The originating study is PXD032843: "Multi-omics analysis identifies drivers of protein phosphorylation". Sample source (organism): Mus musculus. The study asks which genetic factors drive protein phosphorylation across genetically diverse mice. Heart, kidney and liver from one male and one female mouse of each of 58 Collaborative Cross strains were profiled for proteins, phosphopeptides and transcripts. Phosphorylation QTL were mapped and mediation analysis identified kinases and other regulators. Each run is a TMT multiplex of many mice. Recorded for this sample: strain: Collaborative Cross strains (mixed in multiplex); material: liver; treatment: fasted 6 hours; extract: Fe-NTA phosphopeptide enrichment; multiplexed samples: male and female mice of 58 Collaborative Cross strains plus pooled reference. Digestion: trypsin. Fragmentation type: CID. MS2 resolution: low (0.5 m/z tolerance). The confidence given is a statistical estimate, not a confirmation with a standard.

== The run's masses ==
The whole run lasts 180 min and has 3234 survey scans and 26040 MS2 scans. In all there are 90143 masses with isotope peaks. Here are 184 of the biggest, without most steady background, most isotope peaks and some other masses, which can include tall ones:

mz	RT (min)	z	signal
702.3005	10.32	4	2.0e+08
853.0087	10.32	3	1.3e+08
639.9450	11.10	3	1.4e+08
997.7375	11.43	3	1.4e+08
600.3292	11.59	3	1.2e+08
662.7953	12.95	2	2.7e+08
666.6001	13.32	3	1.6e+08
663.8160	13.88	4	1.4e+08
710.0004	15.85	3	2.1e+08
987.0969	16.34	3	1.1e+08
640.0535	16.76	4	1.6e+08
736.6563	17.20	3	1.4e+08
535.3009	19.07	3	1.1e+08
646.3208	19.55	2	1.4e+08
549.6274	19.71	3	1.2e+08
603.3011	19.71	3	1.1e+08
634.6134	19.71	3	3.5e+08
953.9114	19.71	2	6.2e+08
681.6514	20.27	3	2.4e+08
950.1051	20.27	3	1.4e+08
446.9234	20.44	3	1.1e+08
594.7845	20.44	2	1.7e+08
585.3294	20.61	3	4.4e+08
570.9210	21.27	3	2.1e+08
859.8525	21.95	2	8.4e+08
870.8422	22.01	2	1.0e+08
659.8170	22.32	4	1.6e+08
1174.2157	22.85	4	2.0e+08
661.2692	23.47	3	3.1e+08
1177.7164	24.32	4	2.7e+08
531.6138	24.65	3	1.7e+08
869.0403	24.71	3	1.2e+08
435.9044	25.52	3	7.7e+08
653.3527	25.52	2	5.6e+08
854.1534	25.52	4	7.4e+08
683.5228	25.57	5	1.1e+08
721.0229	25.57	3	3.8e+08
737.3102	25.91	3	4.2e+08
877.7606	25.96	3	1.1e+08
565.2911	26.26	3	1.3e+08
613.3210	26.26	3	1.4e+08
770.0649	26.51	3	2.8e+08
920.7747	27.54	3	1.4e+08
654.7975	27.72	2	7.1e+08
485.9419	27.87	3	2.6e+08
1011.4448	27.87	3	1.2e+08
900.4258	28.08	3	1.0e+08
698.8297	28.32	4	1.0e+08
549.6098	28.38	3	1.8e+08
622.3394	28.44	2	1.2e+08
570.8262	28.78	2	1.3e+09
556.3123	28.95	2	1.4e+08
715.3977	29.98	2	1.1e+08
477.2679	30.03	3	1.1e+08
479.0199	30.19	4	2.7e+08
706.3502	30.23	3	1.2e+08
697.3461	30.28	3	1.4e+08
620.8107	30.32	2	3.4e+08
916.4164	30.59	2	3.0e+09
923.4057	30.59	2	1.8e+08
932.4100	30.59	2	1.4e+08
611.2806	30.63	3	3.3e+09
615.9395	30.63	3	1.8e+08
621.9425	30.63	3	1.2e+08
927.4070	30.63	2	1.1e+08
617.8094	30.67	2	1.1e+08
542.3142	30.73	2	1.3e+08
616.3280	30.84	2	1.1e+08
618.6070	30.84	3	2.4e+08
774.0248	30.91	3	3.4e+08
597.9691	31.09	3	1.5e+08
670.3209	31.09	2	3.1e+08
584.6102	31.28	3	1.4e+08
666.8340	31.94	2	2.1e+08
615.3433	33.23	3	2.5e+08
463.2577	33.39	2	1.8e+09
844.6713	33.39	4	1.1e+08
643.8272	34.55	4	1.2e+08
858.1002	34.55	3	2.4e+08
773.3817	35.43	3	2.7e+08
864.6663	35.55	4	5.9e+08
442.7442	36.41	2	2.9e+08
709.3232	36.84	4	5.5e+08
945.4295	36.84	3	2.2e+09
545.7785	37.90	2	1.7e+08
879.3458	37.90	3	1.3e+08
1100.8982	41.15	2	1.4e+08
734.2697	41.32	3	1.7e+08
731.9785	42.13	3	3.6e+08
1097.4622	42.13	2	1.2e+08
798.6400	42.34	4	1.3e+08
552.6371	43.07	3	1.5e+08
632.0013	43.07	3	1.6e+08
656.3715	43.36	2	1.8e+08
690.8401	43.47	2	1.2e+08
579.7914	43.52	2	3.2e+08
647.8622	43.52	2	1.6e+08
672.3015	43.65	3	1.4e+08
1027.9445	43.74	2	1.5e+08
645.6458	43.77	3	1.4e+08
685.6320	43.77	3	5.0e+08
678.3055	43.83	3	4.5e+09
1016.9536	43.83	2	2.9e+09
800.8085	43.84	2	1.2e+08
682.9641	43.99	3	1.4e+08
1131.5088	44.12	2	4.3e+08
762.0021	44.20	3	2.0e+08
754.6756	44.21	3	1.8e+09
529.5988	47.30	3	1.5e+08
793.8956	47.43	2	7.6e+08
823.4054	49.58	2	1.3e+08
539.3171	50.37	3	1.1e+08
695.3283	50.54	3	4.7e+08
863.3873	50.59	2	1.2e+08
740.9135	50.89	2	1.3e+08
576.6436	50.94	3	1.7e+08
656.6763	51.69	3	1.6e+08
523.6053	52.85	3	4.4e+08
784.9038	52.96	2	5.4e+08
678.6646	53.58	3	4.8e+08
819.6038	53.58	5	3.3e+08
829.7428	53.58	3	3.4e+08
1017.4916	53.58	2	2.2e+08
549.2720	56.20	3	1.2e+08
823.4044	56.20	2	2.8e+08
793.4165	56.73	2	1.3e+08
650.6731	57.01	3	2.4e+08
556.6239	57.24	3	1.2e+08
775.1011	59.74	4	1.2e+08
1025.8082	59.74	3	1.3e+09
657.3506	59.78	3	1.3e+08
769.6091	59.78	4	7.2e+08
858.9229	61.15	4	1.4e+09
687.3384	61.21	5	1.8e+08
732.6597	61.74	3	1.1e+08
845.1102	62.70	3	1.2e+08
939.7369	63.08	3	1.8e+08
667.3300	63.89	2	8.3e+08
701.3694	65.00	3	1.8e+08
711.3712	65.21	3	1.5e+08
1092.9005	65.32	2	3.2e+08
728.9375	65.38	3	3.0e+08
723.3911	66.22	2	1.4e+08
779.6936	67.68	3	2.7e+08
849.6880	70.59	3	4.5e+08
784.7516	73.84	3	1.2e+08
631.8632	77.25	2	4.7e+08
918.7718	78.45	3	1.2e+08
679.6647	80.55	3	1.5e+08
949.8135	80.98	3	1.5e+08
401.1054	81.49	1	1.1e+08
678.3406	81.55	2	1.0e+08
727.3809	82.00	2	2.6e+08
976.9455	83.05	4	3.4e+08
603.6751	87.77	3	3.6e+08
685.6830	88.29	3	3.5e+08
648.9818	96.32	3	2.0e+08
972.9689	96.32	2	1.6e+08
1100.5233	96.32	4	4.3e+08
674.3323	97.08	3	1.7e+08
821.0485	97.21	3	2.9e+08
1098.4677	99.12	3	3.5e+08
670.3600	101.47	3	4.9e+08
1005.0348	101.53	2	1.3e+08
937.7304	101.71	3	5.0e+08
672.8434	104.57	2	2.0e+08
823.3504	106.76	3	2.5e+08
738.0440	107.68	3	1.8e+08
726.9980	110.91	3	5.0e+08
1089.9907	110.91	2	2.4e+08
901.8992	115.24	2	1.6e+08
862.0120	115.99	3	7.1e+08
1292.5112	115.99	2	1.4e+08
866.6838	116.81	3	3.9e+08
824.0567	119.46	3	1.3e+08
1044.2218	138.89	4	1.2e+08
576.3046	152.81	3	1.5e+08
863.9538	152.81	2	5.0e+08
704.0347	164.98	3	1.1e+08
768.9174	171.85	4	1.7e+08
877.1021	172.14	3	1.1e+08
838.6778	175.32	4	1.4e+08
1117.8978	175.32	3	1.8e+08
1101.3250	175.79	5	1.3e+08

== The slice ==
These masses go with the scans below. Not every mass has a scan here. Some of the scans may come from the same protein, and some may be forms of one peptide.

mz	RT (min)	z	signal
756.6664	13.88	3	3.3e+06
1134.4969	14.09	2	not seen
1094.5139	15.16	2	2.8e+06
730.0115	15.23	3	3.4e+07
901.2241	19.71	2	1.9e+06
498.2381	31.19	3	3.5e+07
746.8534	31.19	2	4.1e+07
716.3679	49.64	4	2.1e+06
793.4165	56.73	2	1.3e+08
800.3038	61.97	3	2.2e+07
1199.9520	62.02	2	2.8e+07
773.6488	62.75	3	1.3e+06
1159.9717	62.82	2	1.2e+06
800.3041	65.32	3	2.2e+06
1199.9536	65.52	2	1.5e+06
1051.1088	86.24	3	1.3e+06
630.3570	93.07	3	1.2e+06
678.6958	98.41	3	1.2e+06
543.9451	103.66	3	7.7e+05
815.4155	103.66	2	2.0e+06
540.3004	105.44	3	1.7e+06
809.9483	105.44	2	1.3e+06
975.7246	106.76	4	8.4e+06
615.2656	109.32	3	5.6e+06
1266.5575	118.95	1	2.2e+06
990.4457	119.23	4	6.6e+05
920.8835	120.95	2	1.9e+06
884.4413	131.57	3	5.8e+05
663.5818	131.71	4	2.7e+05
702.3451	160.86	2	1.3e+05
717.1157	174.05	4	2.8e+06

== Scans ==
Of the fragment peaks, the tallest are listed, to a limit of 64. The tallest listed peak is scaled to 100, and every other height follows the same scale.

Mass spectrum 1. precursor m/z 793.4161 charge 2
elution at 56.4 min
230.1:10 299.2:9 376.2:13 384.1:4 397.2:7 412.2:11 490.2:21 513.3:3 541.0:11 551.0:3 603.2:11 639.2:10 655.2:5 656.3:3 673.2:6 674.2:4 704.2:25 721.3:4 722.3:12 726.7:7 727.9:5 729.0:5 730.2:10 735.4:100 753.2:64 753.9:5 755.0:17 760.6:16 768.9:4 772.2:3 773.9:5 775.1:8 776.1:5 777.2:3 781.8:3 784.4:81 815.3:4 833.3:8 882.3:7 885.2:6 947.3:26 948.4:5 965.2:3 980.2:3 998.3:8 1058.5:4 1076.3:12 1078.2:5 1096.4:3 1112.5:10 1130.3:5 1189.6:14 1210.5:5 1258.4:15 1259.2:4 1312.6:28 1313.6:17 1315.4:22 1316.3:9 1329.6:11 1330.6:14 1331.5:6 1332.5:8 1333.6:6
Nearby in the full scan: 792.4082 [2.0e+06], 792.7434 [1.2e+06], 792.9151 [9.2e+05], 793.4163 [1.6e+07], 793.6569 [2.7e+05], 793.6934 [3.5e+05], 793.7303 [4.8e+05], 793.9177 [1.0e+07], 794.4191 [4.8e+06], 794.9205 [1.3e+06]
Ranking:
#1 (tmt)-S(ph)LENETLNK(tmt)	very high, 99%
Protein: Eukaryotic translation initiation factor 4B (Eif4b, Q8BGD9)
Ions assigned: 376.2 y1, 397.2 b1, 412.2 b2-H3PO4, 490.2 y2, 541.0 b3-H3PO4, 603.2 y3, 639.2 b3, 655.2 b4-H3PO4, 704.2 y4, 753.2 b4, 784.4 p-H2O++, 815.3 y5-H2O, 833.3 y5, 882.3 b5, 885.2 b6-H3PO4, 947.3 y6, 948.4 y6 isotope, 965.2 b6-H2O, 998.3 b7-H3PO4, 1058.5 y7-H2O, 1076.3 y7, 1096.4 b7, 1112.5 b8-H3PO4, 1189.6 y8, 1210.5 b8

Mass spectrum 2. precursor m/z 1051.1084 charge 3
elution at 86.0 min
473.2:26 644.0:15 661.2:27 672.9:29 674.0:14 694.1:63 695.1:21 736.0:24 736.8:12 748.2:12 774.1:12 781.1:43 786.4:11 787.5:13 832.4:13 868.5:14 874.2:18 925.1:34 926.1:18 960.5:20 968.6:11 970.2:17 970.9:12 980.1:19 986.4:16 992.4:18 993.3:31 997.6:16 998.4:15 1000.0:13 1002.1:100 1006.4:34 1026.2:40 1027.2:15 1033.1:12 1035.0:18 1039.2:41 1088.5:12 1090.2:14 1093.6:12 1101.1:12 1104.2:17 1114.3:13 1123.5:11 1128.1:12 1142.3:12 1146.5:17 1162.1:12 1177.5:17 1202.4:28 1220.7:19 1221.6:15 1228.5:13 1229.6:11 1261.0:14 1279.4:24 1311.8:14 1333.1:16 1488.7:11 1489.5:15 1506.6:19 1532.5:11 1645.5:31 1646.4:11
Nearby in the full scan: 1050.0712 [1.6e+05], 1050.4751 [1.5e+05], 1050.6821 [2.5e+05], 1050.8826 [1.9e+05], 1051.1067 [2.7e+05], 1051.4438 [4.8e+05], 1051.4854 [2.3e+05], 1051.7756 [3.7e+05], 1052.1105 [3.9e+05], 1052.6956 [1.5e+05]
Ranking:
#1 (tmt)-SSASVSGS(ph)PSDGGFISSDEYGSSPC(cam)DFR	moderate, 70%
#2 (tmt)-SSASVSGSPS(ph)DGGFISSDEYGSSPC(cam)DFR	very low, 5%
#3 (tmt)-SSASVS(ph)GSPSDGGFISSDEYGSSPC(cam)DFR	very low, 5%
Protein: Insulin receptor substrate 1 (Irs1, P35569)
Ions assigned, taking the likeliest candidate: 661.2 b5, 694.1 y5, 695.1 y5 isotope, 748.2 b6, 781.1 y6, 874.2 b8-H3PO4, 925.1 y8, 926.1 y8 isotope, 1088.5 y9, 1090.2 y20++, 1093.6 b21-H3PO4++, 1142.3 b21++, 1202.4 y22++, 1489.5 b27++ or y13-NH3, 1506.6 y13, 1532.5 b14, 1645.5 b15, 1646.4 b15 isotope

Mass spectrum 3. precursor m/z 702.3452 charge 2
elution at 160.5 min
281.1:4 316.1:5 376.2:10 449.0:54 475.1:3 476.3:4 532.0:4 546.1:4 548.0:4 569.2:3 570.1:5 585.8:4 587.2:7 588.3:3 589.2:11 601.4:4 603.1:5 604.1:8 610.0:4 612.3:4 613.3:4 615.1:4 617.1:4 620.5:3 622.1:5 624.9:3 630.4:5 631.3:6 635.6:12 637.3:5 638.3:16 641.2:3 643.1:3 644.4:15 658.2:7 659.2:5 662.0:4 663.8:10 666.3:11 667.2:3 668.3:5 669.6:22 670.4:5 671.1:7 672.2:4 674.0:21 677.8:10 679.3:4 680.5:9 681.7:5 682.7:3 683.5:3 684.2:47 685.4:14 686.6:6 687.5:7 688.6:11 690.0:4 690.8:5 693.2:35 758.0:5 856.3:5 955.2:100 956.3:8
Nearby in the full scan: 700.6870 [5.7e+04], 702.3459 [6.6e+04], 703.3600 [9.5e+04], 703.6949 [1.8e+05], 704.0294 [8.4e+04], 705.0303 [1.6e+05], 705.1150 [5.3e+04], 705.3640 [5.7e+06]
Ranking: no peptide assigned

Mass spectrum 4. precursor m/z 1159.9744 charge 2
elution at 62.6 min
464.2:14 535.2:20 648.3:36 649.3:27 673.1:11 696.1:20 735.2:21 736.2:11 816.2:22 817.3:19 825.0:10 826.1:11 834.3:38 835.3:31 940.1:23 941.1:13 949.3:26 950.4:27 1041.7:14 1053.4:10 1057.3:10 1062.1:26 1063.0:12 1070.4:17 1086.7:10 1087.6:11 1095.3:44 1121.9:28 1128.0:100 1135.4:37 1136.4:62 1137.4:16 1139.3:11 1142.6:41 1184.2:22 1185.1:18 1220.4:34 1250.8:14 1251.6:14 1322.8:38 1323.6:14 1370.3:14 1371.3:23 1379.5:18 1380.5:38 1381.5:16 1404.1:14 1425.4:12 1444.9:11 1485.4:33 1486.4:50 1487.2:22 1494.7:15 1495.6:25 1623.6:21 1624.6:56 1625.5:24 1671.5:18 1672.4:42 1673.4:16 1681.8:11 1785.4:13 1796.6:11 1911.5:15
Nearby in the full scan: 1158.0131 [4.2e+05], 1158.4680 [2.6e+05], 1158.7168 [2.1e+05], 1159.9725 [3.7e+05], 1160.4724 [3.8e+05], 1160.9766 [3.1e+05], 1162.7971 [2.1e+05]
Ranking:
#1 (tmt)-YAALSVDGEDEDEGDDC(cam)TE	very high, 99%
Protein: Eukaryotic translation initiation factor 4B (Eif4b, Q8BGD9)
Ions assigned: 464.2 b2, 535.2 b3, 648.3 b4, 696.1 y6, 735.2 b5, 736.2 b5 isotope, 816.2 b6-H2O, 825.0 y7, 834.3 b6, 940.1 y8, 941.1 y8 isotope, 949.3 b7, 1135.4 b9, 1184.2 y10, 1185.1 y10 isotope, 1370.3 y12, 1379.5 b11, 1485.4 y13, 1494.7 b12, 1623.6 b13, 1671.5 y15

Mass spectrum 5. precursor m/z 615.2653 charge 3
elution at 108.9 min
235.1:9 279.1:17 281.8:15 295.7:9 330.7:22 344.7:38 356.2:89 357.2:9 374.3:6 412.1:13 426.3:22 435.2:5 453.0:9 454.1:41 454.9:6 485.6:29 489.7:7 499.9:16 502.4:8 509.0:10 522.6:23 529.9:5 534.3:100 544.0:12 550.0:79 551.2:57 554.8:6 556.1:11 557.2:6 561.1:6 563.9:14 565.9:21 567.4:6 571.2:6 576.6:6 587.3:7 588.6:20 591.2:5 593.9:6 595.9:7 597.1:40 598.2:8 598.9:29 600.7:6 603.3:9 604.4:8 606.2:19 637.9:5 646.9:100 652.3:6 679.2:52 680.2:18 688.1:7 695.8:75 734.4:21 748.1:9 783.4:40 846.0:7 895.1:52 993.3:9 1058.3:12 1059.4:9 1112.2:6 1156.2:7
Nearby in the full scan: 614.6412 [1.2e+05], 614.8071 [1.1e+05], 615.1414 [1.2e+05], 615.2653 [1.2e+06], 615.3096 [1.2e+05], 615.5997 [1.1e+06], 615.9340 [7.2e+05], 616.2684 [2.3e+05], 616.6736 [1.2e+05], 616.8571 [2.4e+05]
Ranking:
#1 (tmt)-GS(ph)PHYFS(ph)PFRPY	very high, 99%
Protein: Serine/arginine-rich splicing factor 9 (Srsf9, Q9D0B0)
Ions assigned: 279.1 y2, 295.7 b4-H3PO4++, 344.7 b4++, 356.2 b2-H3PO4, 357.2 b2-H3PO4 isotope, 426.3 b5++ or a2, 435.2 y3, 454.1 b2, 454.9 b2 isotope, 499.9 b6++, 522.6 b10+++ or b11-H3PO4+++, 529.9 y8-H3PO4++, 534.3 b7-H3PO4++, 646.9 y10-H3PO4++ or y9++, 679.2 y5, 680.2 y5 isotope, 688.1 b4, 695.8 y10++, 734.4 b10-H3PO4++, 783.4 b10++, 993.3 y7

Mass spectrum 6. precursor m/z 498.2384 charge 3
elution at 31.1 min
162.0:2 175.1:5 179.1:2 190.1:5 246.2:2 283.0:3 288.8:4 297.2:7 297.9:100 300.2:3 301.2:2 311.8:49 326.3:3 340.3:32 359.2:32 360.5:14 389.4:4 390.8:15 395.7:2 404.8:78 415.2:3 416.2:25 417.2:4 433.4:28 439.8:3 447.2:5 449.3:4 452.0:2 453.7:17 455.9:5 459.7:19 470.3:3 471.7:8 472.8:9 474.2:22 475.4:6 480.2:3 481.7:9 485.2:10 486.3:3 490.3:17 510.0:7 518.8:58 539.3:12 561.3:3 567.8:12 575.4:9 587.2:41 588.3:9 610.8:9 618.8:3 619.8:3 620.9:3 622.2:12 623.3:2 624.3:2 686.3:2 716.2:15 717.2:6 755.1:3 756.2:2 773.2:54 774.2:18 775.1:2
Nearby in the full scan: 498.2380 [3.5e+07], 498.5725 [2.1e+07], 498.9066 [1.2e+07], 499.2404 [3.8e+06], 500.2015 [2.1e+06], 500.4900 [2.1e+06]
Ranking:
#1 (tmt)-ADS(ph)HGELDLAR	very high, 99%
Protein: Acyl-coenzyme A thioesterase 1 (Acot1, O55137) (or a close relative)
Ions assigned: 175.1 y1, 246.2 y2, 311.8 b4-H3PO4++, 340.3 b5-H3PO4++, 359.2 y3, 360.5 b4++, 404.8 b6-H3PO4++, 416.2 b2, 417.2 b2 isotope, 453.7 b6++, 455.9 y8++, 474.2 y4, 475.4 y4 isotope, 485.2 b3-H3PO4, 486.3 b3-H3PO4 isotope, 490.3 y9-H3PO4++, 518.8 b8-H3PO4++, 539.3 y9++, 567.8 b8++, 575.4 b9-H3PO4++, 587.2 y5, 588.3 y5 isotope, 610.8 b10-H3PO4++, 622.2 b4-H3PO4, 623.3 b4-H3PO4 isotope, 716.2 y6, 717.2 y6 isotope, 773.2 y7, 774.2 y7 isotope

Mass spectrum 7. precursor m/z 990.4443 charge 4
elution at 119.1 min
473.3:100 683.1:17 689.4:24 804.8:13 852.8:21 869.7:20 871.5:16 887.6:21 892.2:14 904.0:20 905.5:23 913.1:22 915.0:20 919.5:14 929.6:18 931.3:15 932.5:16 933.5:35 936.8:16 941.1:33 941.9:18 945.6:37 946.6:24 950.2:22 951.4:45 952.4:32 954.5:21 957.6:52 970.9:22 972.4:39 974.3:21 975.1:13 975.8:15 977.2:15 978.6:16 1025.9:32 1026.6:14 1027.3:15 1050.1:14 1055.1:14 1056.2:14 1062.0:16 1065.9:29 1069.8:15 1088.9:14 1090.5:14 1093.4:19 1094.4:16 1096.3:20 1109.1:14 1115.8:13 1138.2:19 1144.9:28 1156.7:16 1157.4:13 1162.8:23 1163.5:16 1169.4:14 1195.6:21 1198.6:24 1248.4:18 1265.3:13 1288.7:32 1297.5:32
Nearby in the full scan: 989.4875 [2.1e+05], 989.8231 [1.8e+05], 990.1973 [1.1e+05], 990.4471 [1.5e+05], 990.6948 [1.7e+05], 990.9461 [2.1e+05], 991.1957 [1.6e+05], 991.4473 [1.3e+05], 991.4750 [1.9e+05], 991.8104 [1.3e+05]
Ranking:
#1 (tmt)-SEGFELYNNSAQN(deam)GSPES(ph)PQM(ox)PWTEYSEPK(tmt)	low, 45%
#2 (tmt)-SEGFELYNNSAQNGS(ph)PESPQM(ox)PWTEYSEPK(tmt) selected as M+1	very low, 10%
#3 (tmt)-SEGFELYNN(deam)SAQNGSPES(ph)PQM(ox)PWTEYSEPK(tmt)	very low, 5%
Protein: Afadin (Afdn, Q9QZQ1), if the peptide is right
Ions assigned, taking the likeliest candidate: 473.3 y2, 689.4 y4, 915.0 b15++, 1065.9 y15++, 1138.2 y17++, 1169.4 b8, 1195.6 y18++, 1288.7 b21-H2O++, 1297.5 b21++

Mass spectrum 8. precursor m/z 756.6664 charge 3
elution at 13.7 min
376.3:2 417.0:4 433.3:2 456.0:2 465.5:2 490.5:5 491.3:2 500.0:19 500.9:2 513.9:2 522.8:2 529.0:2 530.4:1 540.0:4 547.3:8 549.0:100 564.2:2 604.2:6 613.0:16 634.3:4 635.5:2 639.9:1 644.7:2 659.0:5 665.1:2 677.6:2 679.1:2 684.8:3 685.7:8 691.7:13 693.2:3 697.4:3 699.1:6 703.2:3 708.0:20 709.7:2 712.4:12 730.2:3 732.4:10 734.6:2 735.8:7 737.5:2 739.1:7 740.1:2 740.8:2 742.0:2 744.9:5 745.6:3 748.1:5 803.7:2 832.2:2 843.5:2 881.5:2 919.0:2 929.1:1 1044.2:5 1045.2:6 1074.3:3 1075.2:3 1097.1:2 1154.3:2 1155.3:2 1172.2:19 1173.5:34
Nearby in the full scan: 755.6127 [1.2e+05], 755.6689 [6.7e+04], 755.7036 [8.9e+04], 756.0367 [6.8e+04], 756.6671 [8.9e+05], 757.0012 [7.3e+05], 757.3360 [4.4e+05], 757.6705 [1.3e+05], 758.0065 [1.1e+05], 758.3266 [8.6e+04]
Ranking:
#1 (tmt)-SQS(ph)SDTEQPS(ph)PTSGGGK(tmt)	very low, 30%
#2 (tmt)-S(ph)QSSDTEQPS(ph)PTSGGGK(tmt)	very low, 30%
#3 (tmt)-SQSS(ph)DTEQPS(ph)PTSGGGK(tmt)	very low, 25%
#4 (tmt)-SQSSDT(ph)EQPS(ph)PTSGGGK(tmt)	very low, 15%
Protein: Eukaryotic translation initiation factor 4B (Eif4b, Q8BGD9)
Ions assigned, taking the likeliest candidate: 500.0 y9-H3PO4++ or y8++, 547.3 y4, 549.0 y9++, 613.0 y10++, 634.3 y5, 699.1 b4, 1044.2 b7, 1172.2 b8

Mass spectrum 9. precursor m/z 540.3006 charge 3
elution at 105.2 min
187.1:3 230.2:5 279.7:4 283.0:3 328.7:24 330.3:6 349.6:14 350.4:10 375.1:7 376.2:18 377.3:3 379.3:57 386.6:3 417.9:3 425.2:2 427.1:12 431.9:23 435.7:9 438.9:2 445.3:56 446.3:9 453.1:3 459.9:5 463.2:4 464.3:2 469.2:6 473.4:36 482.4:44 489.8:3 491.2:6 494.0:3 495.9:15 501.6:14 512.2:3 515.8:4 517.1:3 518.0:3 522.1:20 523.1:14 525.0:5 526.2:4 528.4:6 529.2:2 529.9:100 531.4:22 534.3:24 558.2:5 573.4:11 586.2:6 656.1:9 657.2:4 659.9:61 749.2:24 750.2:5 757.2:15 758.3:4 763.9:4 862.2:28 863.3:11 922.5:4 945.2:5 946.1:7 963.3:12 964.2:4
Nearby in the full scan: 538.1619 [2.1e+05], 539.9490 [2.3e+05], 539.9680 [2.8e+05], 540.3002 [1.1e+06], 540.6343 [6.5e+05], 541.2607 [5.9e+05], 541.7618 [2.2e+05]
Ranking:
#1 (tmt)-DLQYITIS(ph)K(tmt)	very high, 98%
Protein: Afadin (Afdn, Q9QZQ1)
Ions assigned: 279.7 y3-H3PO4++, 328.7 y3++, 330.3 y4-H3PO4++, 375.1 b4++, 376.2 y1, 377.3 y1 isotope, 379.3 y4++, 386.6 y5-H3PO4++, 431.9 b5++, 435.7 y5++, 445.3 y2-H3PO4, 446.3 y2-H3PO4 isotope, 473.4 b6-H2O++, 482.4 b6++, 517.1 y6++, 529.9 b7-H2O++, 534.3 p-H2O+++, 573.4 b8-H3PO4++, 586.2 b3, 656.1 y3, 657.2 y3 isotope, 749.2 b4, 750.2 b4 isotope, 757.2 y4, 758.3 y4 isotope, 862.2 b5, 863.3 b5 isotope, 963.3 b6, 964.2 b6 isotope

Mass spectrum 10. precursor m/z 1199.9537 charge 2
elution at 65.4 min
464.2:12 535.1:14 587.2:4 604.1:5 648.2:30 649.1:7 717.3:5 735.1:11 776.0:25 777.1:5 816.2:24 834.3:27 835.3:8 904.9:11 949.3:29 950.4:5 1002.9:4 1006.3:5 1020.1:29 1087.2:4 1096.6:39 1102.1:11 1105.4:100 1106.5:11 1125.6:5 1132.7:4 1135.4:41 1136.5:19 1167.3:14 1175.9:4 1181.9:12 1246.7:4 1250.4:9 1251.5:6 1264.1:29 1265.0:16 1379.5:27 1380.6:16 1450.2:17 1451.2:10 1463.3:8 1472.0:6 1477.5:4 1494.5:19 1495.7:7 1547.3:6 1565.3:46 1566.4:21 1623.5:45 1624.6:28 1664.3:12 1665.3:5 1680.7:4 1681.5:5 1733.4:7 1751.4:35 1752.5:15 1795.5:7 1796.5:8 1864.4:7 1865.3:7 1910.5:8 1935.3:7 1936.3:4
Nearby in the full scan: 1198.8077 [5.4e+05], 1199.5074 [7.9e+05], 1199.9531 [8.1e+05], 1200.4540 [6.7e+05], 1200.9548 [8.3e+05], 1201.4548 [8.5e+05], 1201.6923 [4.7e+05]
Relative to scan 4, the neutral mass is about 79.96 Da heavier. Shared peaks include that scan's b4, b5, b6, b7, b9, b11, b12 and b13. Shifted by that mass: that scan's y6 to 776.0, y7 to 904.9, y8 to 1020.1, y10 to 1264.1, y12 to 1450.2.
Ranking:
#1 (tmt)-YAALSVDGEDEDEGDDC(cam)T(ph)E	very high, 99%
Protein: Eukaryotic translation initiation factor 4B (Eif4b, Q8BGD9)
Ions assigned: 464.2 b2, 535.1 b3, 604.1 y4, 648.2 b4, 649.1 b4 isotope, 717.3 b5-H2O, 735.1 b5, 776.0 y6, 777.1 y6 isotope, 816.2 b6-H2O, 834.3 b6, 835.3 b6 isotope, 904.9 y7, 949.3 b7, 950.4 b7 isotope, 1006.3 b8, 1020.1 y8, 1135.4 b9, 1136.5 b9 isotope, 1250.4 b10, 1251.5 b10 isotope, 1264.1 y10, 1265.0 y10 isotope, 1379.5 b11, 1380.6 b11 isotope, 1450.2 y12, 1451.2 y12 isotope, 1477.5 b12-NH3, 1494.5 b12, 1495.7 b12 isotope, 1547.3 y13-H2O, 1565.3 y13, 1623.5 b13, 1624.6 b13 isotope, 1664.3 y14, 1665.3 y14 isotope, 1680.7 b14, 1733.4 y15-H2O, 1751.4 y15, 1752.5 y15 isotope, 1795.5 b15, 1796.5 b15 isotope, 1864.4 y16, 1865.3 y16 isotope, 1910.5 b16, 1935.3 y17, 1936.3 y17 isotope

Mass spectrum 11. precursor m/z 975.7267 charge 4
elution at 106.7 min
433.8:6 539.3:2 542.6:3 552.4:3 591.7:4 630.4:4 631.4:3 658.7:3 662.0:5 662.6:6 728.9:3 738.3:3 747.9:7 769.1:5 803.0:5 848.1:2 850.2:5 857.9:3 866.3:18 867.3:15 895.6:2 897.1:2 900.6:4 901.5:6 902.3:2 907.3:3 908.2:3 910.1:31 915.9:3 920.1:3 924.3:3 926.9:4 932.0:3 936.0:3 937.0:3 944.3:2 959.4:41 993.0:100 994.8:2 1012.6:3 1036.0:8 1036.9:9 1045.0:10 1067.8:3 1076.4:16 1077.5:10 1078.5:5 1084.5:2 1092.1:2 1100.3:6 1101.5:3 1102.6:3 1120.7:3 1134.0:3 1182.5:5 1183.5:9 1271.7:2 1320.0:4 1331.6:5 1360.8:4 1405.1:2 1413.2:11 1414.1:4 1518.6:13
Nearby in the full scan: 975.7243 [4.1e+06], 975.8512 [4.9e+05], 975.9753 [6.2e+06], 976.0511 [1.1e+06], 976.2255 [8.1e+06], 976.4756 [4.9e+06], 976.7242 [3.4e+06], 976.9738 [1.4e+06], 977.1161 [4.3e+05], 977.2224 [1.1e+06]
Ranking:
#1 (tmt)-ITSVS(ph)TGNLC(cam)TEEQSPPPRPEAYPIPTQTYTR	low, 45%
#2 (tmt)-ITSVST(ph)GNLC(cam)TEEQSPPPRPEAYPIPTQTYTR	very low, 15%
#3 (tmt)-ITSVSTGNLC(cam)T(ph)EEQSPPPRPEAYPIPTQTYTR	very low, 10%
#4 (tmt)-ITS(ph)VSTGNLC(cam)TEEQSPPPRPEAYPIPTQTYTR	very low, 5%
Protein: Afadin (Afdn, Q9QZQ1), if the peptide is right
Ions assigned, taking the likeliest candidate: 630.4 b4, 866.3 y7, 910.1 b15-H3PO4++, 959.4 b15++, 1036.0 y18++, 1076.4 y9, 1077.5 y9 isotope, 1084.5 b9-H3PO4, 1518.6 y13-H2O

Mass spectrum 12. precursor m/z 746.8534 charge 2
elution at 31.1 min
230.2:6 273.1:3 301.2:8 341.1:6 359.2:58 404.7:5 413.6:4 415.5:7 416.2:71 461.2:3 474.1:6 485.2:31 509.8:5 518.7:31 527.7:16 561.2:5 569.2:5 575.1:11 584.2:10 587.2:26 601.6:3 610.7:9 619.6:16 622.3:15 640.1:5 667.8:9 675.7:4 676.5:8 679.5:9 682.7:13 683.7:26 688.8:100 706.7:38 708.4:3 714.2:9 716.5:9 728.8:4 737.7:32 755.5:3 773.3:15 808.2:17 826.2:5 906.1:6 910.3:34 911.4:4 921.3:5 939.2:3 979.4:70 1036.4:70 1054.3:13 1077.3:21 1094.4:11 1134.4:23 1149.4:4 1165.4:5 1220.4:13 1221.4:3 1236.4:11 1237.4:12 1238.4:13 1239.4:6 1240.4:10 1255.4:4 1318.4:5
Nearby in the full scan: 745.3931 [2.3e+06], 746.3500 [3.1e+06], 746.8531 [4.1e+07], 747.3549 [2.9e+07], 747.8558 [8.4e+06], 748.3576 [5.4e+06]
The same neutral mass as scan 6, in a different charge state and at about the same time. Shared peaks include that scan's b2, y3, y4, y5 and y7.
Ranking:
#1 (tmt)-ADS(ph)HGELDLAR	very high, 99%
Protein: Acyl-coenzyme A thioesterase 1 (Acot1, O55137) (or a close relative)
Ions assigned: 273.1 a1, 301.2 b1, 341.1 y3-H2O, 359.2 y3, 404.7 b6-H3PO4++, 416.2 b2, 461.2 b7-H3PO4++, 474.1 y4, 485.2 b3-H3PO4, 518.7 b8-H3PO4++, 569.2 y5-H2O, 575.1 b9-H3PO4++, 587.2 y5, 610.7 b10-H3PO4++, 622.3 b4-H3PO4, 737.7 p-H2O++, 773.3 y7, 808.2 b6-H3PO4, 906.1 b6, 910.3 y8, 911.4 y8 isotope, 921.3 b7-H3PO4, 979.4 y9-H3PO4, 1036.4 b8-H3PO4, 1077.3 y9, 1094.4 y10-H3PO4, 1134.4 b8, 1149.4 b9-H3PO4, 1220.4 b10-H3PO4, 1221.4 b10-H3PO4 isotope, 1318.4 b10

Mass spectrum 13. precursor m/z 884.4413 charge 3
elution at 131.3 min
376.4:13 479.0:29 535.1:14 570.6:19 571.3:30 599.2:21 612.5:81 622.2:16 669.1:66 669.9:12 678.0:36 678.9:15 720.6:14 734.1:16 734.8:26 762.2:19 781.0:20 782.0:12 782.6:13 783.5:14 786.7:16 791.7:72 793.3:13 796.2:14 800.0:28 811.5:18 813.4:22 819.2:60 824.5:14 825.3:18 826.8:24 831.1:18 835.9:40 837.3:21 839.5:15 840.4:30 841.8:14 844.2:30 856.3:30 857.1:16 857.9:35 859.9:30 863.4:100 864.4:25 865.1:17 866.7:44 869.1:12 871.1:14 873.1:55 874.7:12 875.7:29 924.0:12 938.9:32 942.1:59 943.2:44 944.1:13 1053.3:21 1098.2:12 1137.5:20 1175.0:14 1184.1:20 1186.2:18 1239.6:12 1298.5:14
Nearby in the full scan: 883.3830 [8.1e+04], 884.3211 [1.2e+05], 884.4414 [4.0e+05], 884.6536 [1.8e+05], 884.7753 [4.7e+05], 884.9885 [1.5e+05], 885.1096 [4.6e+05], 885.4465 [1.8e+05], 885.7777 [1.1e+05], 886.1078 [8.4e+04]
Ranking:
#1 (tmt)-QGAIYHGLATLLNQPS(ph)PMM(ox)QR	low, 50%
#2 (tmt)-QGAIYHGLATLLNQPS(ph)PM(ox)MQR	low, 45%
Protein: Afadin (Afdn, Q9QZQ1)
Ions assigned, taking the likeliest candidate: 479.0 b7++, 599.2 b4, 612.5 b10-H2O++, 669.1 b11-H2O++, 678.0 b11++, 791.7 b13++ or y13++, 938.9 b16-H3PO4++, 942.1 y7, 943.2 y7 isotope, 1175.0 b19++

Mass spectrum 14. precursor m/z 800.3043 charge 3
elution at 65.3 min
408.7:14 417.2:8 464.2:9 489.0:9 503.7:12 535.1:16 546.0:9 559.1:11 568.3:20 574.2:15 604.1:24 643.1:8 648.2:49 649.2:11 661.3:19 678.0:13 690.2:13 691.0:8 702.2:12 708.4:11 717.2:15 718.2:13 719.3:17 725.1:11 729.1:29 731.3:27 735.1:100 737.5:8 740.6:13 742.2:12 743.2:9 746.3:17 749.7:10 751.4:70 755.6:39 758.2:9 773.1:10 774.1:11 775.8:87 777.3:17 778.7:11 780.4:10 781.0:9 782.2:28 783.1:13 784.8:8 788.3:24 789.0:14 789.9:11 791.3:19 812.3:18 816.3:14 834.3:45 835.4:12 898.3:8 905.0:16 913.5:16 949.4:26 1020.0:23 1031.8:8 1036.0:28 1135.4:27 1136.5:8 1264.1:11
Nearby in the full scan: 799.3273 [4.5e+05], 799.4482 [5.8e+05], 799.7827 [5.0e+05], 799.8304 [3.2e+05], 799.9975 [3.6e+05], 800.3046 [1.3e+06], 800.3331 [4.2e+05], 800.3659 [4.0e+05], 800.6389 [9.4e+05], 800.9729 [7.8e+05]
Same neutral mass as scan 10, in a different charge state and at about the same time. Recurring here: scan 10's b6, b7, b9, y4, y6, y7, y8 and y10.
Ranking:
#1 (tmt)-YAALSVDGEDEDEGDDC(cam)T(ph)E	very high, 99%
Protein: Eukaryotic translation initiation factor 4B (Eif4b, Q8BGD9)
Ions assigned: 464.2 b2, 489.0 y3, 535.1 b3, 568.3 b9++, 604.1 y4, 648.2 b4, 649.2 b4 isotope, 678.0 y6-H3PO4, 690.2 b11++, 717.2 b5-H2O, 735.1 b5, 775.8 y6, 812.3 b13++, 816.3 b6-H2O, 834.3 b6, 835.4 b6 isotope, 898.3 b15++, 905.0 y7, 949.4 b7, 1020.0 y8, 1036.0 b17++, 1135.4 b9, 1136.5 b9 isotope, 1264.1 y10

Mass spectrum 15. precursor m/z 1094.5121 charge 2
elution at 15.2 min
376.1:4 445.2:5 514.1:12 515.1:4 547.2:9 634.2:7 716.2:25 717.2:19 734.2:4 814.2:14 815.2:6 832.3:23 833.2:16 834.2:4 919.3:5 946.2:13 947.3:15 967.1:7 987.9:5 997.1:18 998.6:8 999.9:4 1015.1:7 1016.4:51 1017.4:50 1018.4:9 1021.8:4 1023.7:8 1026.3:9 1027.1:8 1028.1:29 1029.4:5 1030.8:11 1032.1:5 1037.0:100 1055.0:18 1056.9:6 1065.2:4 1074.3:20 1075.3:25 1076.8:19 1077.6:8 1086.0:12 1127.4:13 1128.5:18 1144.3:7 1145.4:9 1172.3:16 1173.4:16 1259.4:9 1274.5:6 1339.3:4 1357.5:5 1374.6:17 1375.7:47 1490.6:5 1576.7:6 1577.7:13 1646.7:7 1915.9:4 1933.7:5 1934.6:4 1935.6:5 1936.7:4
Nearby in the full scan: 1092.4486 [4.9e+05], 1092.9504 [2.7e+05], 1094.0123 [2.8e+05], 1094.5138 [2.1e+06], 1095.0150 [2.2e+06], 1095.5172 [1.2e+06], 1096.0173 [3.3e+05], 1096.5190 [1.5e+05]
Ranking:
#1 (tmt)-SQS(ph)SDTEQPSPTSGGGK(tmt)	moderate, 65%
#2 (tmt)-S(ph)QSSDTEQPSPTSGGGK(tmt)	very low, 20%
#3 (tmt)-SQSS(ph)DTEQPSPTSGGGK(tmt)	very low, 15%
Protein: Eukaryotic translation initiation factor 4B (Eif4b, Q8BGD9)
Ions assigned, taking the likeliest candidate: 376.1 y1, 445.2 b2, 514.1 b3-H3PO4, 515.1 b3-H3PO4 isotope, 547.2 y4, 634.2 y5, 716.2 b5-H3PO4, 814.2 b5, 815.2 b5 isotope, 832.3 y7, 919.3 y8, 946.2 b7-H3PO4, 998.6 y9-H2O, 1016.4 y9, 1026.3 b7-H2O, 1074.3 b8-H3PO4, 1127.4 y10-NH3, 1144.3 a8, 1172.3 b8, 1339.3 b10-NH3, 1357.5 y12-NH3, 1374.6 y12, 1576.7 y14

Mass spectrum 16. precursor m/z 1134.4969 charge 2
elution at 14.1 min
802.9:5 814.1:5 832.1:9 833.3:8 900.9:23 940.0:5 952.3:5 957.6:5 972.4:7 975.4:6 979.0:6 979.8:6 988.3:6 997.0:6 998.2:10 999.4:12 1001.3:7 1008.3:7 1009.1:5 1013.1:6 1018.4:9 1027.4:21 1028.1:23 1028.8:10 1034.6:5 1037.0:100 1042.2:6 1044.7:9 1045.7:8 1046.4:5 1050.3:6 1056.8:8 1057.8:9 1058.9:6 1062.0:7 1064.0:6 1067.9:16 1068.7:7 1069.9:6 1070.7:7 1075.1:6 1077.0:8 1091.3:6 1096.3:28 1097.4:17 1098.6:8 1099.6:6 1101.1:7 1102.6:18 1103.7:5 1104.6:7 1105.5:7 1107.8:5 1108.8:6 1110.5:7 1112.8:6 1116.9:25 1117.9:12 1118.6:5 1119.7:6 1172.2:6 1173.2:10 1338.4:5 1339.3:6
Ranking:
#1 (tmt)-S(ph)QSSDTEQPS(ph)PTSGGGK(tmt)	very low, 25%
#2 (tmt)-SQSS(ph)DTEQPS(ph)PTSGGGK(tmt)	very low, 20%
#3 (tmt)-SQS(ph)SDTEQPS(ph)PTSGGGK(tmt)	very low, 15%
#4 (tmt)-S(ph)QSSDTEQPSPTS(ph)GGGK(tmt)	very low, 5%
Protein: Eukaryotic translation initiation factor 4B (Eif4b, Q8BGD9), if the peptide is right
Ions assigned, taking the likeliest candidate: 832.1 y7, 999.4 y8, 1027.4 b7-NH3, 1096.3 y9, 1097.4 y9 isotope, 1172.2 b8, 1338.4 b10-H3PO4

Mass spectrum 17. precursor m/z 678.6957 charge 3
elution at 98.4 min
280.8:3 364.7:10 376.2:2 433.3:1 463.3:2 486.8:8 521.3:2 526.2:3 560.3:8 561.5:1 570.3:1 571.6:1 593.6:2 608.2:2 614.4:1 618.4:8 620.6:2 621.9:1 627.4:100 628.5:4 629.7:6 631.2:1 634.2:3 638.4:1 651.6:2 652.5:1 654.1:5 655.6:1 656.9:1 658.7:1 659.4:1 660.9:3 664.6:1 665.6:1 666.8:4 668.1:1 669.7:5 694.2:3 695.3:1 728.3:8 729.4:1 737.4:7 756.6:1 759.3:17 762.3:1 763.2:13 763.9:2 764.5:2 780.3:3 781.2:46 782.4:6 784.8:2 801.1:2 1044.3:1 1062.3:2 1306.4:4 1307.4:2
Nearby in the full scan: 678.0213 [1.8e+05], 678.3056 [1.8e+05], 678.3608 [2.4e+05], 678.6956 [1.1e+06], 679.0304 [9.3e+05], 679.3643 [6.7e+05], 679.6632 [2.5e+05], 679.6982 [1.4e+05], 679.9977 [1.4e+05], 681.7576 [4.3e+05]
Ranking:
#1 (tmt)-SS(ph)PTVPPSPFPAPSK(tmt)	high, 85%
#2 (tmt)-S(ph)SPTVPPSPFPAPSK(tmt)	very low, 15%
Protein: Transforming growth factor beta-1-induced transcript 1 protein (Tgfb1i1, Q62219)
Ions assigned, taking the likeliest candidate: 280.8 y3++, 364.7 y5++, 376.2 y1, 486.8 y7++, 560.3 y3, 561.5 y3 isotope, 618.4 y10-H2O++, 627.4 y10++, 728.3 y5, 729.4 y5 isotope, 737.4 b13-H3PO4++, 763.2 b5-H2O, 780.3 b6-H3PO4, 781.2 b5, 782.4 b5 isotope, 1062.3 b8, 1306.4 b10, 1307.4 b10 isotope

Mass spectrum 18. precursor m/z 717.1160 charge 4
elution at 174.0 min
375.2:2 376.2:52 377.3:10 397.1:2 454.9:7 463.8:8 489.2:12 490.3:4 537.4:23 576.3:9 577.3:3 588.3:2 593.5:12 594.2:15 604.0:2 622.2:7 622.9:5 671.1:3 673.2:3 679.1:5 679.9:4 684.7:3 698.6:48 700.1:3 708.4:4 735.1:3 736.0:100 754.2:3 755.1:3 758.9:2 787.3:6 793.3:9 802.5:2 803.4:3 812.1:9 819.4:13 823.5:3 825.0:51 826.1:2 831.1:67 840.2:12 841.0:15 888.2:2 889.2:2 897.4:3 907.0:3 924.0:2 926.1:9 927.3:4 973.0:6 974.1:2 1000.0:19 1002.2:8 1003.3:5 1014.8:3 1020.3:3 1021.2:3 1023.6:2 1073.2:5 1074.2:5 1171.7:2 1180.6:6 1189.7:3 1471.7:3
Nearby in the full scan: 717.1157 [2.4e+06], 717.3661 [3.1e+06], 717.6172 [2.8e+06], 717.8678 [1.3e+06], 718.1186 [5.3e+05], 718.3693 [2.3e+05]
Ranking:
#1 (tmt)-S(ph)PPYTAFLGNLPYDVTEDSIK(tmt)	low, 55%
#2 (tmt)-SPPY(ph)TAFLGNLPYDVTEDSIK(tmt)	low, 40%
Protein: Eukaryotic translation initiation factor 4B (Eif4b, Q8BGD9)
Ions assigned, taking the likeliest candidate: 376.2 y1, 377.3 y1 isotope, 397.1 b1, 489.2 y2, 490.3 y2 isotope, 537.4 b7++, 576.3 y3, 577.3 y3 isotope, 698.6 y10++, 736.0 b11++, 754.2 b4, 755.1 y11++, 812.1 y12++, 840.2 y13++, 926.1 b6, 927.3 b6 isotope, 973.0 b15++, 1023.6 b16++, 1073.2 b7

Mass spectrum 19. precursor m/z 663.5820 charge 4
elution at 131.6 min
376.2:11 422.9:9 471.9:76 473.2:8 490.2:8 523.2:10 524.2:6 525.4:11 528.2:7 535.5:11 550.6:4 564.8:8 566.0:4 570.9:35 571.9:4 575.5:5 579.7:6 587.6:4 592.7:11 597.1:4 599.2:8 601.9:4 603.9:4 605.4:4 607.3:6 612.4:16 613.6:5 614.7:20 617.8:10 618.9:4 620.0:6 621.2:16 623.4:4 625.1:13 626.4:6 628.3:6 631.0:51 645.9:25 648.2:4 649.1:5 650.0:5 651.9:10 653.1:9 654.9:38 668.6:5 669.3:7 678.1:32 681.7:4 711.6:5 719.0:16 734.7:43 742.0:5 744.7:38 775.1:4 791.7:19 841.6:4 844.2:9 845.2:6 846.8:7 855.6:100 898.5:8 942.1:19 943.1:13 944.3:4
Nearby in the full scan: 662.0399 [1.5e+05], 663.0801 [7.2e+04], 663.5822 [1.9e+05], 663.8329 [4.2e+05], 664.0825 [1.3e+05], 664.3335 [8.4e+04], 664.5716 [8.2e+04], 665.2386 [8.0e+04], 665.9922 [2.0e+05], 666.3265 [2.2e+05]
Ranking:
#1 (tmt)-QGAIYHGLATLLNQPS(ph)PM(ox)MQR	low, 55%
#2 (tmt)-QGAIYHGLATLLNQPS(ph)PMM(ox)QR	low, 45%
Protein: Afadin (Afdn, Q9QZQ1)
Ions assigned, taking the likeliest candidate: 422.9 y7-H3PO4++, 471.9 y7++, 535.5 b8++, 570.9 b9++, 592.7 y9++, 612.4 b10-H2O++, 621.2 b10++, 631.0 y16+++, 678.1 b11++ or y5, 734.7 b12++, 791.7 b13++ or y13++, 855.6 b14++, 942.1 y7, 943.1 y7 isotope

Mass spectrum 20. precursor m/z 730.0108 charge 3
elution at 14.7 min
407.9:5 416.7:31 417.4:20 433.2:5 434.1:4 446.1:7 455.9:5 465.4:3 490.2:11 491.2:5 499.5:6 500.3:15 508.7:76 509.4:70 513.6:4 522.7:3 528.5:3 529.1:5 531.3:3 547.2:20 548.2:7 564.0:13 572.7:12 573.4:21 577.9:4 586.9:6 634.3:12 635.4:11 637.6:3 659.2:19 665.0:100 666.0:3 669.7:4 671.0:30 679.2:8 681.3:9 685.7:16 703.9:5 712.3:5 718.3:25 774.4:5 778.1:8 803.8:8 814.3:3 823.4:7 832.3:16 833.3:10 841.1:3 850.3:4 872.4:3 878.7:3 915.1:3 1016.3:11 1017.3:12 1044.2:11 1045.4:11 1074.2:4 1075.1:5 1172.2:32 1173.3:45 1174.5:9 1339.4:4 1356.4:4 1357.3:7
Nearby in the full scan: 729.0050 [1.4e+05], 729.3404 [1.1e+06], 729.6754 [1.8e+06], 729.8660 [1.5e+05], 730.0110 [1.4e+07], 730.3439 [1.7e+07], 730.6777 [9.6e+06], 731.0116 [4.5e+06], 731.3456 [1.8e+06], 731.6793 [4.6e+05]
Ranking:
#1 (tmt)-SQSS(ph)DTEQPSPTSGGGK(tmt)	low, 45%
#2 (tmt)-SQS(ph)SDTEQPSPTSGGGK(tmt)	very low, 35%
#3 (tmt)-S(ph)QSSDTEQPSPTSGGGK(tmt)	very low, 10%
#4 (tmt)-SQSSDT(ph)EQPSPTSGGGK(tmt)	very low, 5%
Protein: Eukaryotic translation initiation factor 4B (Eif4b, Q8BGD9)
Ions assigned, taking the likeliest candidate: 416.7 y7++, 433.2 y2, 490.2 y3, 508.7 y9++, 529.1 y4-H2O, 547.2 y4, 548.2 y4 isotope, 572.7 y10++, 634.3 y5, 669.7 b10-H2O++, 718.3 b11-H2O++ or y6-NH3, 823.4 y15-H3PO4++, 832.3 y7, 833.3 y7 isotope, 872.4 y15++, 915.1 b6, 1016.3 y9, 1044.2 b7, 1074.2 b8-H3PO4, 1172.2 b8, 1339.4 b10-NH3, 1356.4 b10

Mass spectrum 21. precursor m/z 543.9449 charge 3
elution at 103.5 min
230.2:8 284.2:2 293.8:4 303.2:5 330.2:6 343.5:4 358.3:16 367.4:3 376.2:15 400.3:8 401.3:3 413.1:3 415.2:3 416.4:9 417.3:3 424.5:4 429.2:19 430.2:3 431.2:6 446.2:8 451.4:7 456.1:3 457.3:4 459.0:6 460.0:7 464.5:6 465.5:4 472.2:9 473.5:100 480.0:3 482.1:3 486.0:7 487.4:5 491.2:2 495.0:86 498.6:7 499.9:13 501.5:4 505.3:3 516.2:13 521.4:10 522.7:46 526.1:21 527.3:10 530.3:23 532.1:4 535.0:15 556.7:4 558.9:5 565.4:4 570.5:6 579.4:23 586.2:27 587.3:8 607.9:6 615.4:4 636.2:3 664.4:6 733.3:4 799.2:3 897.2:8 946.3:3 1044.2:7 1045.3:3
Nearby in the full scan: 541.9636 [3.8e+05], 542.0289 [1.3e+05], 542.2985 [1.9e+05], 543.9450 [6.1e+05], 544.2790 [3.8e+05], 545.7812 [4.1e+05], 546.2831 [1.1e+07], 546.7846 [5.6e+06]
Ranking:
#1 (tmt)-SLS(ph)ADNFIGIQR	high, 90%
#2 (tmt)-S(ph)LSADNFIGIQR	very low, 10%
Protein: Cyclin-Y-like protein 1 (Ccnyl1, D3YUJ3)
Ions assigned, taking the likeliest candidate: 400.3 b6-H3PO4++, 456.1 y4-NH3, 473.5 b7-H3PO4++ or y4, 522.7 b7++, 530.3 b8-H3PO4++, 579.4 b8++, 586.2 y5, 587.3 y5 isotope, 615.4 b10-H3PO4++, 733.3 y6, 799.2 b6-H3PO4, 897.2 b6, 946.3 b7-H3PO4, 1044.2 b7, 1045.3 b7 isotope

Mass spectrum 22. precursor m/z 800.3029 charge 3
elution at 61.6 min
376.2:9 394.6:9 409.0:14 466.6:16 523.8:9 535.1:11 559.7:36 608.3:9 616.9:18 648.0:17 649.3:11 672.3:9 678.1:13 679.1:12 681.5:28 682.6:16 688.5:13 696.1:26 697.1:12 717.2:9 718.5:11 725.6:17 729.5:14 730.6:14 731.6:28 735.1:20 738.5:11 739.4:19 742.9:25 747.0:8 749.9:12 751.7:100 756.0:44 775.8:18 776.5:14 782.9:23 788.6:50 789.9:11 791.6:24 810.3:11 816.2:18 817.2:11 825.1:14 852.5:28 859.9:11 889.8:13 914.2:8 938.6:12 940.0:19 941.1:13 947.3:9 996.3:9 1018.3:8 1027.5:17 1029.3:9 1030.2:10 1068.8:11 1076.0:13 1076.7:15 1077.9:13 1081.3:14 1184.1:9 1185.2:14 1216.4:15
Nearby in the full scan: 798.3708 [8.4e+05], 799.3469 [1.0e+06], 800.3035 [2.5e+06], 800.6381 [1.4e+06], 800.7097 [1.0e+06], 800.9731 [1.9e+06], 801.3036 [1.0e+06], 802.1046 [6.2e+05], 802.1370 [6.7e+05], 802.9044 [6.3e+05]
Relative to scan 4, this peptide measures about 79.95 Da heavier. Shared peaks include that scan's b3, y6, y7, y8 and y10. Moved by the same mass: that scan's b6 to 914.2, b7 to 1029.3.
Ranking:
#1 (tmt)-YAALS(ph)VDGEDEDEGDDC(cam)TE	high, 90%
Protein: Eukaryotic translation initiation factor 4B (Eif4b, Q8BGD9)
Ions assigned: 409.0 y3, 523.8 y4, 535.1 b3, 559.7 b9-H3PO4++, 608.3 b9++, 678.1 y6-H2O, 696.1 y6, 697.1 y6 isotope, 717.2 b5-H3PO4, 816.2 b6-H3PO4, 817.2 b6-H3PO4 isotope, 825.1 y7, 852.5 b13++, 914.2 b6, 940.0 y8, 941.1 y8 isotope, 1029.3 b7, 1076.0 b17++, 1184.1 y10

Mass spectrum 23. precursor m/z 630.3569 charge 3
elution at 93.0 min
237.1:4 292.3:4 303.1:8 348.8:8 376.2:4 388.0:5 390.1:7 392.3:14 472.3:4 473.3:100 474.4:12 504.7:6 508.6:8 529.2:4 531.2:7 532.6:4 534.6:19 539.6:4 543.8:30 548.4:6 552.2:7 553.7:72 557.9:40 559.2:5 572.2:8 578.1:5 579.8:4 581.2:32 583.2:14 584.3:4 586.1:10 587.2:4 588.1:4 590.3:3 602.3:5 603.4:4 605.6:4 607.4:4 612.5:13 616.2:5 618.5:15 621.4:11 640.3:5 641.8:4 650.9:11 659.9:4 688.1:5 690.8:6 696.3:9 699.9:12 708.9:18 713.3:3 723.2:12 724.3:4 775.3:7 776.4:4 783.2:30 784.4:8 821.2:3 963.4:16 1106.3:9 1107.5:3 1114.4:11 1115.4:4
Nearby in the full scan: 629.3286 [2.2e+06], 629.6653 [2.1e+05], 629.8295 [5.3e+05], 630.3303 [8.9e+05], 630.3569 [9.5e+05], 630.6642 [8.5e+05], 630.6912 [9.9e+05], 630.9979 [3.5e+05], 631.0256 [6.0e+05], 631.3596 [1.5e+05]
Ranking:
#1 (tmt)-PLIST(ph)PPVSSQPK(tmt)	high, 90%
#2 (tmt)-PLIS(ph)TPPVSSQPK(tmt)	very low, 10%
Protein: WW domain-containing adapter protein with coiled-coil (Wac, Q924H7)
Ions assigned, taking the likeliest candidate: 376.2 y1, 473.3 y2, 474.4 y2 isotope, 508.6 b7++ or b8-H3PO4++, 534.6 y8++, 557.9 b8++, 583.2 y3-H2O, 612.5 a4, 640.3 b4, 699.9 b11-H2O++, 708.9 b11++, 723.2 b5-H3PO4, 724.3 b5-H3PO4 isotope, 775.3 y5, 776.4 y5 isotope, 821.2 b5, 1114.4 b8, 1115.4 b8 isotope

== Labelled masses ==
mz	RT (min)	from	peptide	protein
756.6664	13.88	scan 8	(tmt)-SQS(ph)SDTEQPS(ph)PTSGGGK(tmt) (site uncertain)	Eif4b
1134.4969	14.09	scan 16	(tmt)-S(ph)QSSDTEQPS(ph)PTSGGGK(tmt) (only a guess)	Eif4b, if the peptide is right
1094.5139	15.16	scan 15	(tmt)-SQS(ph)SDTEQPSPTSGGGK(tmt) (site uncertain)	Eif4b
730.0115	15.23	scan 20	(tmt)-SQSS(ph)DTEQPSPTSGGGK(tmt) (site uncertain)	Eif4b
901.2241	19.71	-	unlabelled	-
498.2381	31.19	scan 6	(tmt)-ADS(ph)HGELDLAR	Acot1 (or a close relative)
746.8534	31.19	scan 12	(tmt)-ADS(ph)HGELDLAR	Acot1 (or a close relative)
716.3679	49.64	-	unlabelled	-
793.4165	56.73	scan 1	(tmt)-S(ph)LENETLNK(tmt)	Eif4b
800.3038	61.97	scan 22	(tmt)-YAALS(ph)VDGEDEDEGDDC(cam)TE	Eif4b
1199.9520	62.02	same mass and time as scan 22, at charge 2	(tmt)-YAALS(ph)VDGEDEDEGDDC(cam)TE	Eif4b
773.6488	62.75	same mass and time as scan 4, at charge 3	(tmt)-YAALSVDGEDEDEGDDC(cam)TE	Eif4b
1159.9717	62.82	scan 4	(tmt)-YAALSVDGEDEDEGDDC(cam)TE	Eif4b
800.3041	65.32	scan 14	(tmt)-YAALSVDGEDEDEGDDC(cam)T(ph)E	Eif4b
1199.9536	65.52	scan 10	(tmt)-YAALSVDGEDEDEGDDC(cam)T(ph)E	Eif4b
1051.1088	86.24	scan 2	(tmt)-SSASVSGS(ph)PSDGGFISSDEYGSSPC(cam)DFR (site uncertain)	Irs1
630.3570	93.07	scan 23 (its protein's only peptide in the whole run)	(tmt)-PLIST(ph)PPVSSQPK(tmt) (site uncertain)	Wac (rests on one peptide)
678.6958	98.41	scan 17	(tmt)-SS(ph)PTVPPSPFPAPSK(tmt) (site uncertain)	Tgfb1i1
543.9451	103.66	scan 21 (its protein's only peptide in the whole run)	(tmt)-SLS(ph)ADNFIGIQR (site uncertain)	Ccnyl1 (rests on one peptide)
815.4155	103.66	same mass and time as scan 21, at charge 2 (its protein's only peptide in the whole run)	(tmt)-SLS(ph)ADNFIGIQR (site uncertain)	Ccnyl1 (rests on one peptide)
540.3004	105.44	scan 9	(tmt)-DLQYITIS(ph)K(tmt)	Afdn
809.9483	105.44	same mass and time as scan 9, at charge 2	(tmt)-DLQYITIS(ph)K(tmt)	Afdn
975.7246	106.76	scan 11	(tmt)-ITSVS(ph)TGNLC(cam)TEEQSPPPRPEAYPIPTQTYTR (only a guess)	Afdn, if the peptide is right
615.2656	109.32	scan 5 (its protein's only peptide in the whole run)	(tmt)-GS(ph)PHYFS(ph)PFRPY	Srsf9 (rests on one peptide)
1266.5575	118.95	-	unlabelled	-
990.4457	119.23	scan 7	(tmt)-SEGFELYNNSAQN(deam)GSPES(ph)PQM(ox)PWTEYSEPK(tmt) (only a guess)	Afdn, if the peptide is right
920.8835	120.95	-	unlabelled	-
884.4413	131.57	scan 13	(tmt)-QGAIYHGLATLLNQPS(ph)PMM(ox)QR (site uncertain)	Afdn
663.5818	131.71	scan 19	(tmt)-QGAIYHGLATLLNQPS(ph)PM(ox)MQR (site uncertain)	Afdn
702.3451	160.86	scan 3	unlabelled	-
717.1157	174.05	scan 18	(tmt)-S(ph)PPYTAFLGNLPYDVTEDSIK(tmt) (site uncertain)	Eif4b

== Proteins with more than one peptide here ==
- Scans 1, 4, 8, 10, 14, 15, 18, 20 and 22: 4 peptides of Eukaryotic translation initiation factor 4B (Eif4b, Q8BGD9). These scans cover residues 93-113, 445-453, 495-511 and 593-611 of its 611 residues. Scan 16 may belong here too.
- Scans 9, 13 and 19: 2 peptides of Afadin (Afdn, Q9QZQ1). These scans cover residues 1092-1112 and 1492-1500 of its 1820 residues. Scans 7 and 11 may belong here too.